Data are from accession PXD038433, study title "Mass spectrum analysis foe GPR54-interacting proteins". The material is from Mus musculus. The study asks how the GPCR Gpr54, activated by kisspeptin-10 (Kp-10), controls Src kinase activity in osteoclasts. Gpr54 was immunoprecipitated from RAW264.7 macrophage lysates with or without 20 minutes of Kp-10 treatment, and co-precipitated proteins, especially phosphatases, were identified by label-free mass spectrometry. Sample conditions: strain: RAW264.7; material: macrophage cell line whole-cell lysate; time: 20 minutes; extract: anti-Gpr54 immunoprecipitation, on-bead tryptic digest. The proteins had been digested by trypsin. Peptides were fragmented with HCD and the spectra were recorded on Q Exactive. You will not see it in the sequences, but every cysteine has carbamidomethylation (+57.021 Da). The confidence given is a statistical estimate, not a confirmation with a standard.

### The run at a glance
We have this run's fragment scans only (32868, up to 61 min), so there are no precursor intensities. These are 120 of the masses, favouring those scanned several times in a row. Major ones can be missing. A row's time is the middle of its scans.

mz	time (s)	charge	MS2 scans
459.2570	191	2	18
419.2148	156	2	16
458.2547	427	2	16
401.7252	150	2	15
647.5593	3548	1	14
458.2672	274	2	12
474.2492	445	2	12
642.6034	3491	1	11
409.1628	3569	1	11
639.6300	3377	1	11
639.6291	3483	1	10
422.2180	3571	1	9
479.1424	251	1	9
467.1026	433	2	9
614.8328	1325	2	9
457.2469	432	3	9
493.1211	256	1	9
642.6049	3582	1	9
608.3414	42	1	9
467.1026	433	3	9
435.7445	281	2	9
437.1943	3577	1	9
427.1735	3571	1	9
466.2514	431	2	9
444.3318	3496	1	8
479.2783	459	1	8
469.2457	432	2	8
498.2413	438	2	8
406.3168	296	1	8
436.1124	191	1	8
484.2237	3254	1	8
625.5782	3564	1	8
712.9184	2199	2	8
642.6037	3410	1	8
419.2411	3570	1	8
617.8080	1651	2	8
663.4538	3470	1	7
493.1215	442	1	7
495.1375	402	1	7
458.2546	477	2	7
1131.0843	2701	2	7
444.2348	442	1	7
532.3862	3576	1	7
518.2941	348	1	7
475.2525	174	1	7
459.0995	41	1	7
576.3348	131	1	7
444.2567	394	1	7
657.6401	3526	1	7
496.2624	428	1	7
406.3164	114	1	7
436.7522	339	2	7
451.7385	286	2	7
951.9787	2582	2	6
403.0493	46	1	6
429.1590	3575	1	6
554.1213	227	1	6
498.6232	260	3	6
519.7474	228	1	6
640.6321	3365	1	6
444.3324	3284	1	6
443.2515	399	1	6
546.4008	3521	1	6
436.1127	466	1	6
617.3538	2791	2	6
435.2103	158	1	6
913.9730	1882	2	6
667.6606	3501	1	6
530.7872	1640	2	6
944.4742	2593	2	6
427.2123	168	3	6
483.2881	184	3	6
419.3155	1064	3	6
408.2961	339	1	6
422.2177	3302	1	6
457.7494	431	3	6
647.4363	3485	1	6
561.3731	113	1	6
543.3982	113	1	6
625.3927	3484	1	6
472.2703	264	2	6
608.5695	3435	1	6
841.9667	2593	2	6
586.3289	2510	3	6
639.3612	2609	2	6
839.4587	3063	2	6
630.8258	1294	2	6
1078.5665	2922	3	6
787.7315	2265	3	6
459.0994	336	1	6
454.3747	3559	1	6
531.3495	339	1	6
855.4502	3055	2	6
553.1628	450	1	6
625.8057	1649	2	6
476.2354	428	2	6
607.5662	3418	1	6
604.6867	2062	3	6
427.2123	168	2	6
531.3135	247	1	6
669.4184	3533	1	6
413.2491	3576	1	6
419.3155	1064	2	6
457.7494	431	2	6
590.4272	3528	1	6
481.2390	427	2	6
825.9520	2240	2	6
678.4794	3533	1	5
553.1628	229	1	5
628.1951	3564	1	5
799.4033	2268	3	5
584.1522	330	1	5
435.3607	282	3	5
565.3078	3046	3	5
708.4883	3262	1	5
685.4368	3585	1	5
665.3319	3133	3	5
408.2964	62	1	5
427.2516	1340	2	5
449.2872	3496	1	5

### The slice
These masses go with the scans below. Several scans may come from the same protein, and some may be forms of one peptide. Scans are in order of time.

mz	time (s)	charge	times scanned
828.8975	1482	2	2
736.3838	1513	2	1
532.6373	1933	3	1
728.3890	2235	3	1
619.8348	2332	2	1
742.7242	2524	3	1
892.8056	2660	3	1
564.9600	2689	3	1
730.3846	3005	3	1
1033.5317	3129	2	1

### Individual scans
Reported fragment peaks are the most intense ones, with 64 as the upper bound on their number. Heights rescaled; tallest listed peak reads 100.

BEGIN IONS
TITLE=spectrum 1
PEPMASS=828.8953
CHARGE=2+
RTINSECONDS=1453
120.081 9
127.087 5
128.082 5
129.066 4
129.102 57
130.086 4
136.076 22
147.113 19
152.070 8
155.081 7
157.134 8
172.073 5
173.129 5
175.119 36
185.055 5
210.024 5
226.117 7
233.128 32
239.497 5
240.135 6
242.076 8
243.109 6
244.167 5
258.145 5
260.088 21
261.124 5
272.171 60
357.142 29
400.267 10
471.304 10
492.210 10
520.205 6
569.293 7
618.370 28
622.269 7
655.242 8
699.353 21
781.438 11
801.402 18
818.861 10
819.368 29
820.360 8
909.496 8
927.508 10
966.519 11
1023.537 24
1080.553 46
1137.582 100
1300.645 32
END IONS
Assignment: [Formyl]-SSGPYGGGGQYFAKPR
Confidence: very likely, 90%
Source protein: Heterogeneous nuclear ribonucleoprotein A1 (Hnrnpa1, P49312)
Fragment ions: 1137.582 (y11+); 272.171 (y2+); 1080.553 (y10+); 175.119 (y1+); 233.128 (int(PY-CO)); 1300.645 (y12+); 357.142 (b4+); 618.370 (y5+); 1023.537 (y9+); 136.076 (imm(Y)); 699.353 (y13++); 260.088 (b3+); 966.519 (y8+); 781.438 (y6+); 471.304 (y4+); 492.210 (a5+); 400.267 (y3+); 120.081 (imm(F)); 242.076 (b3-H2O+); 909.496 (y7+); 155.081 (int(GP)); 569.293 (y11++); 520.205 (b5+); 243.109 (int(GGQ)); 261.124 (int(PY)); 172.073 (int(GGG)); 185.055 (b2-H2O+); 127.087 (int(GP-CO))

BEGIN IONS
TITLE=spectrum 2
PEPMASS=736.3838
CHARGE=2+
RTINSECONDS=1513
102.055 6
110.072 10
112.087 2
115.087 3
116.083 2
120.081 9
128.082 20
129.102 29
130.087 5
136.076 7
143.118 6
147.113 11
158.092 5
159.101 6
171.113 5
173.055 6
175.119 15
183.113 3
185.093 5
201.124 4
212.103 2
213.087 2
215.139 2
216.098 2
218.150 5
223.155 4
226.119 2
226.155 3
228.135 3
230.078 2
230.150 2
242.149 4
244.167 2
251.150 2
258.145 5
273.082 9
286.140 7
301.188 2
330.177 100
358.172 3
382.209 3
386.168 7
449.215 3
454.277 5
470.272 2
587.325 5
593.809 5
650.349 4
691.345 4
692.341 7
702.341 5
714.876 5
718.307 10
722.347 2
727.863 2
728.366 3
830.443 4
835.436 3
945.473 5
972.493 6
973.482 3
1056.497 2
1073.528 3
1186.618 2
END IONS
Assignment: [Carbamyl]-EILQDKDGLNQR
Confidence: very likely, 90%
Source protein: Nucleolar protein 6 (Nol6, Q8R5K4)
Fragment ions: 175.119 (y1+); 286.140 (b2+); 102.055 (imm(E)); 173.055 (b1+); 258.145 (a2+); 702.341 (y6+); 587.325 (y5+); 593.809 (y10++); 158.092 (y1-NH3+); 945.473 (y8+); 650.349 (y11++); 830.443 (y7+); 1073.528 (y9+); 112.087 (imm(R-NH3)); 1186.618 (y10+); 1056.497 (y9-NH3+); 727.863 (p-NH3++)

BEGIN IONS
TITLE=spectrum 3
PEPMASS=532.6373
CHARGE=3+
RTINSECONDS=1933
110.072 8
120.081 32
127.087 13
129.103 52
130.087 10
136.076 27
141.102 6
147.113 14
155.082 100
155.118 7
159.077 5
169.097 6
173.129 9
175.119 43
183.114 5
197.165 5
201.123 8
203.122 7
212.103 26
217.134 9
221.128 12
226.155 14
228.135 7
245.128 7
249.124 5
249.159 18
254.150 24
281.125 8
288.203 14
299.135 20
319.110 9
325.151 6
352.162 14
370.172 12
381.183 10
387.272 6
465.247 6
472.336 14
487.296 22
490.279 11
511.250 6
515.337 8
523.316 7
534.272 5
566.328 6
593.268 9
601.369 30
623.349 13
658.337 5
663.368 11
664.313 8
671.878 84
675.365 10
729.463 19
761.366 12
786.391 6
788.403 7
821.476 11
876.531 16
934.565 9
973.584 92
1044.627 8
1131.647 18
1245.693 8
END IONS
Assignment: PGVPNSAPFKEALLR
Confidence: near certain, 99%
Source protein: Guanine nucleotide-binding protein-like 3 (Gnl3, Q8CI11)
Fragment ions: 155.082 (b2+); 973.584 (y8+); 671.878 (y12++); 175.119 (y1+); 120.081 (imm(F)); 601.369 (y5+); 212.103 (int(PN)); 254.150 (b3+); 487.296 (y8++); 299.135 (int(PNS)); 729.463 (y6+); 1131.647 (y10+); 876.531 (y7+); 288.203 (y2+); 226.155 (a3+); 127.087 (a2+); 623.349 (y11++); 370.172 (int(PNSA)); 663.368 (y12-NH3++); 217.134 (int(PF-CO)); 281.125 (int(PNS-H2O)); 1044.627 (y9+); 1245.693 (y11+); 245.128 (int(PF)); 141.102 (int(AP-CO)); 465.247 (b5+); 566.328 (y10++); 169.097 (int(AP)); 159.077 (int(SA)); 534.272 (b6-H2O+)

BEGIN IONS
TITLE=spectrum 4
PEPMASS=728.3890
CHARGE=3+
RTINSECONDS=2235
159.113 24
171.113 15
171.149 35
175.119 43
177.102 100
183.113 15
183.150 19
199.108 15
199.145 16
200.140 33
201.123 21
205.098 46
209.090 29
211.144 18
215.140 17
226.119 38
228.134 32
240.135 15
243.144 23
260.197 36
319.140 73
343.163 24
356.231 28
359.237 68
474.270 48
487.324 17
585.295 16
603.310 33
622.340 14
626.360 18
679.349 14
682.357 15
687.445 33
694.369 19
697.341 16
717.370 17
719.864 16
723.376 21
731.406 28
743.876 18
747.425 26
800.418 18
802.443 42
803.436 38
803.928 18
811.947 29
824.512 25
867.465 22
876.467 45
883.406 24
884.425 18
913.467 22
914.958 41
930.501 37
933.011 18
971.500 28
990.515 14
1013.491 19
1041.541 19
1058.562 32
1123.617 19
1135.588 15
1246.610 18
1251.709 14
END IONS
Assignment: GFNLEELEKNNAHSIQVLK
Confidence: near certain, 99%
Source protein: Guanine nucleotide-binding protein-like 3 (Gnl3, Q8CI11)
Fragment ions: 177.102 (a2+); 319.140 (b3+); 205.098 (b2+); 876.467 (y15++); 803.436 (y14-NH3++); 260.197 (y2+); 687.445 (y6+); 811.947 (y14++); 747.425 (y13++); 867.465 (y15-H2O++); 1123.617 (y10+); 933.011 (y16++); 626.360 (y11++); 487.324 (y4+); 1251.709 (y11+); 622.340 (y16+++)

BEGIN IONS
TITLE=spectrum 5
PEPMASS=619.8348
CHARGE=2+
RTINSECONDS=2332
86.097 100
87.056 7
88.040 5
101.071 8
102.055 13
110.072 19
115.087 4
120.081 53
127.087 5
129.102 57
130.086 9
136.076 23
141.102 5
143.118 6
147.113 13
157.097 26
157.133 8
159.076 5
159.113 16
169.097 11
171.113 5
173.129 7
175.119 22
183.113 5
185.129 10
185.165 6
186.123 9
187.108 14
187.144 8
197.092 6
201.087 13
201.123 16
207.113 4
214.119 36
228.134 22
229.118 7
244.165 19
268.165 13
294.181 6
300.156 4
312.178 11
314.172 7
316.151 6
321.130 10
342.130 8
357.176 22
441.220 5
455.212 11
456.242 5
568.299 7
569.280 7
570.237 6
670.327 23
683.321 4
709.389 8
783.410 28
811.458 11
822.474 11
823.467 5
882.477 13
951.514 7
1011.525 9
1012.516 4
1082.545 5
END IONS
Assignment: [Carbamyl]-LAEVLTQEHR
Confidence: very likely, 85%
Source protein: Nucleolar protein 6 (Nol6, Q8R5K4)
Fragment ions: 86.097 (imm(L/I)); 129.102 (a1+); 783.410 (y6+); 157.097 (b1+); 670.327 (y5+); 175.119 (y1+); 357.176 (b3+); 228.134 (b2+); 110.072 (imm(H)); 201.123 (int(EV-CO)); 882.477 (y7+); 201.087 (int(AE)); 102.055 (imm(E)); 312.178 (y2+); 1011.525 (y8+); 101.071 (imm(Q)); 229.118 (int(EV)); 569.280 (y4+); 456.242 (b4+); 441.220 (y3+); 300.156 (int(AEV))

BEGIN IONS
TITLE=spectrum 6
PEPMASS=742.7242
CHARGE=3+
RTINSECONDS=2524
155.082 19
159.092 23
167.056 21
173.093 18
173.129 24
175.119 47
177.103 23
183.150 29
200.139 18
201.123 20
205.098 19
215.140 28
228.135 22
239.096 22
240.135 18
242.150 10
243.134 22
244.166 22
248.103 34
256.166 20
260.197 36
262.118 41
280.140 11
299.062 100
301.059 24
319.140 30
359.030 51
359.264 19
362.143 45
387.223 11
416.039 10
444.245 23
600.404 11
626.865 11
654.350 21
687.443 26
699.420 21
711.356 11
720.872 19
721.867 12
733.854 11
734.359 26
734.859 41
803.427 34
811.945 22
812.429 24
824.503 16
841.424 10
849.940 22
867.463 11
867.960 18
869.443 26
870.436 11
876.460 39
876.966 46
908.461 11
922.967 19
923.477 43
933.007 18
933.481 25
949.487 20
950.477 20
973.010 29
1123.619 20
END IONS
Against scan 4, this peptide measures about 43.01 Da heavier. The peaks in common include that scan's y2+, y6+, y10+, y14++, y15++ and y16++. Moved by the same mass: that scan's b2+ to 248.103, b3+ to 362.143.
Assignment: [Carbamyl]-GFNLEELEKNNAHSIQVLK
Confidence: likely, 75%
Source protein: Guanine nucleotide-binding protein-like 3 (Gnl3, Q8CI11), if the peptide is right
Fragment ions: 876.966 (y15++ isotope); 362.143 (b3+); 876.460 (y15++); 260.197 (y2+); 248.103 (b2+); 803.427 (y14-NH3++); 687.443 (y6+); 244.166 (y4++); 811.945 (y14++); 1123.619 (y10+); 359.264 (y3+); 867.960 (y15-NH3++); 933.007 (y16++); 824.503 (y7+); 867.463 (y15-H2O++); 870.436 (b15++); 600.404 (y5+)

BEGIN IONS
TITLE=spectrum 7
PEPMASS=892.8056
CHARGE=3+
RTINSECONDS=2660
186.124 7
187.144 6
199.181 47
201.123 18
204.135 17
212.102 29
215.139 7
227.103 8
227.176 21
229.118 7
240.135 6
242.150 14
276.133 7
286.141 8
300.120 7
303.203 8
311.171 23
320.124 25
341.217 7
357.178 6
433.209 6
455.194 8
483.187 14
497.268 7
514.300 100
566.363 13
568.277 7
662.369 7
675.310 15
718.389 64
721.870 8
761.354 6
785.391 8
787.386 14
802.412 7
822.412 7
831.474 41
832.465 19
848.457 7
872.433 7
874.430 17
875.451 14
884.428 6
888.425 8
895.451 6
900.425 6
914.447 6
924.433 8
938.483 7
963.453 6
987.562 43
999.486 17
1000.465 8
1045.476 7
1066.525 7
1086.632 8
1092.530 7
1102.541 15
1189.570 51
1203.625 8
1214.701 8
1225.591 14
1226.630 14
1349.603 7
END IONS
Assignment: LLGDFQQSCGKDIQVGVIGFPNVGK
Confidence: very likely, 90%
Source protein: Guanine nucleotide-binding protein-like 3 (Gnl3, Q8CI11)
Fragment ions: 514.300 (y5+); 718.389 (y7+); 199.181 (a2+); 987.562 (y10+); 831.474 (y8+); 212.102 (int(PN)); 320.124 (int(GDF)); 311.171 (int(PNV)); 227.176 (b2+); 201.123 (int(DI-CO)); 204.135 (y2+); 675.310 (b12++); 242.150 (int(IQ)); 785.391 (b7-NH3+); 1086.632 (y11+); 1214.701 (y12+); 303.203 (y3+); 286.141 (int(LGD)); 802.412 (b7+); 229.118 (int(DI)); 497.268 (y5-NH3+); 276.133 (int(FQ)); 341.217 (int(IQV)); 186.124 (y2-H2O+); 433.209 (int(LGDF)); 357.178 (int(DIQ))

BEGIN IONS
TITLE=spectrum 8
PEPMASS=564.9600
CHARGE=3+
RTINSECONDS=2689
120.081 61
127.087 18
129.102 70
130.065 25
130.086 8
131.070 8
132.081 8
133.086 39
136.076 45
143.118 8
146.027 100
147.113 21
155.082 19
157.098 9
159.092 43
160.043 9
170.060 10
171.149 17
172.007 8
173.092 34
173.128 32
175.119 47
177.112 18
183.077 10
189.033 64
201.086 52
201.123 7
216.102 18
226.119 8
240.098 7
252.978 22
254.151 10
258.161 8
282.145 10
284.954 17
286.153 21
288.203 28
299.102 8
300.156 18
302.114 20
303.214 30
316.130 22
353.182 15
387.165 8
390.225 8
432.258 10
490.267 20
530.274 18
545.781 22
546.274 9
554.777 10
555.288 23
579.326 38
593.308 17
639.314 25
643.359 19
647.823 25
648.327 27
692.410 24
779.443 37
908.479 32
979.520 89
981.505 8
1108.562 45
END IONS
Assignment: EAVVWEAESLFEKR
Confidence: near certain, 99%
Source protein: Nucleolar protein 6 (Nol6, Q8R5K4)
Fragment ions: 979.520 (y8+); 120.081 (imm(F)); 201.086 (b2+); 175.119 (y1+); 1108.562 (y9+); 159.092 (imm(W)); 579.326 (y4+); 779.443 (y6+); 173.092 (a2+); 908.479 (y7+); 173.128 (int(SL-CO)); 303.214 (y2+); 648.327 (y10++ isotope); 647.823 (y10++); 639.314 (y10-NH3++); 692.410 (y5+); 545.781 (y9-H2O++); 316.130 (int(WE)); 286.153 (int(VW)); 490.267 (y8++); 300.156 (b3+); 183.077 (b2-H2O+); 432.258 (y3+); 282.145 (b3-H2O+); 546.274 (y9-NH3++); 258.161 (int(VW-CO)); 387.165 (int(WEA)); 390.225 (y6++); 201.123 (int(SL))

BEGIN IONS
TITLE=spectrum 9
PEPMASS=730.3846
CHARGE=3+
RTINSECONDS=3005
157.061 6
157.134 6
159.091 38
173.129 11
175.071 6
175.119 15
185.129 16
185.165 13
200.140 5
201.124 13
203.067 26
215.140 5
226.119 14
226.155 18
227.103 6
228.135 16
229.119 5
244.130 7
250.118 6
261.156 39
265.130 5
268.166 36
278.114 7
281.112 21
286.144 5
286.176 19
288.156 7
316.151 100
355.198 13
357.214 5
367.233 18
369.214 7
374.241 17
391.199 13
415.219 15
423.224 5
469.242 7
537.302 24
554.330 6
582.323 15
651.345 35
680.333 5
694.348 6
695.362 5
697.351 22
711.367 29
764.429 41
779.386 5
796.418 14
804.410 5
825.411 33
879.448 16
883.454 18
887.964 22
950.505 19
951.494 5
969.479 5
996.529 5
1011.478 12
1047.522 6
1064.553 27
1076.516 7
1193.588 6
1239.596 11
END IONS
Assignment: SDLVPKENLENWLNYLNK
Confidence: near certain, 99%
Source protein: Guanine nucleotide-binding protein-like 3 (Gnl3, Q8CI11)
Fragment ions: 316.151 (b3+); 764.429 (y6+); 261.156 (y2+); 159.091 (imm(W)); 651.345 (y5+); 711.367 (int(PKENLE)); 1064.553 (y8+); 203.067 (b2+); 537.302 (y4+); 887.964 (y14++); 950.505 (y7+); 883.454 (b8+); 226.155 (int(PK)); 374.241 (y3+); 879.448 (y14-NH3++); 228.135 (int(NL)); 582.323 (int(PKENL)); 415.219 (b4+); 355.198 (int(PKE)); 391.199 (int(LNY)); 201.124 (int(DL-CO)); 244.130 (y2-NH3+); 288.156 (a3+); 469.242 (int(PKEN)); 278.114 (int(NY)); 1193.588 (y9+); 1047.522 (y8-NH3+); 175.071 (a2+); 250.118 (int(NY-CO)); 996.529 (b9+); 200.140 (int(NL-CO)); 229.119 (int(DL)); 357.214 (y3-NH3+)

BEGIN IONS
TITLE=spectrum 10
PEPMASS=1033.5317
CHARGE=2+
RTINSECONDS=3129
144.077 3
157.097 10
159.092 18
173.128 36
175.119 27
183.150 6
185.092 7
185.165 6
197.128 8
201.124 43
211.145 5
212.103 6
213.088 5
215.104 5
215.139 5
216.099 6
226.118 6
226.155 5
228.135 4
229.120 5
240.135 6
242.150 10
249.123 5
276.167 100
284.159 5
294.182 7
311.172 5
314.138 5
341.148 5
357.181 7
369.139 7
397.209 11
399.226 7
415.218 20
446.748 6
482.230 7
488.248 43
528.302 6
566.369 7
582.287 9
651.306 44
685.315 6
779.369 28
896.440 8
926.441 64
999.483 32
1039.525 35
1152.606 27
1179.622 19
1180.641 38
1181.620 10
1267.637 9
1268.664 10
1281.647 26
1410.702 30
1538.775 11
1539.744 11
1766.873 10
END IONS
Assignment: SLVDLQEELLFQYPDTR
Confidence: near certain, 99%
Source protein: Protein AATF (Aatf, Q9JKX4)
Fragment ions: 276.167 (y2+); 926.441 (y7+); 651.306 (y5+); 201.124 (b2+); 488.248 (y4+); 173.128 (a2+); 1039.525 (y8+); 1410.702 (y11+); 779.369 (y6+); 1152.606 (y9+); 175.119 (y1+); 1281.647 (y10+); 415.218 (b4+); 397.209 (b4-H2O+); 242.150 (int(LQ)); 1766.873 (y14+); 896.440 (b8-H2O+); 185.092 (int(PD-CO)); 528.302 (b5+); 215.104 (int(VD)); 229.120 (int(DL)); 213.088 (int(PD))

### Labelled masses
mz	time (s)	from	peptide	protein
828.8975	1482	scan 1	[Formyl]-SSGPYGGGGQYFAKPR	Hnrnpa1
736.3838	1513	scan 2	[Carbamyl]-EILQDKDGLNQR	Nol6
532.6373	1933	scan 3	PGVPNSAPFKEALLR	Gnl3
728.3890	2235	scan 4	GFNLEELEKNNAHSIQVLK	Gnl3
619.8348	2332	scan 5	[Carbamyl]-LAEVLTQEHR	Nol6
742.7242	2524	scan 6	[Carbamyl]-GFNLEELEKNNAHSIQVLK (uncertain)	Gnl3, if the peptide is right
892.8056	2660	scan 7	LLGDFQQSCGKDIQVGVIGFPNVGK	Gnl3
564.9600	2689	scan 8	EAVVWEAESLFEKR	Nol6
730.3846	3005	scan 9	SDLVPKENLENWLNYLNK	Gnl3
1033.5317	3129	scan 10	SLVDLQEELLFQYPDTR	Aatf

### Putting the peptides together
- Scans 2, 5 and 8: 3 peptides of Nucleolar protein 6 (Nol6, Q8R5K4). These scans cover residues 196-207, 605-618 and 771-780 of its 1152 residues.
- Scans 3, 4, 7 and 9: 4 peptides of Guanine nucleotide-binding protein-like 3 (Gnl3, Q8CI11). These scans cover residues 48-62, 178-195, 238-262 and 421-439 of its 538 residues. Scan 6 may belong here too.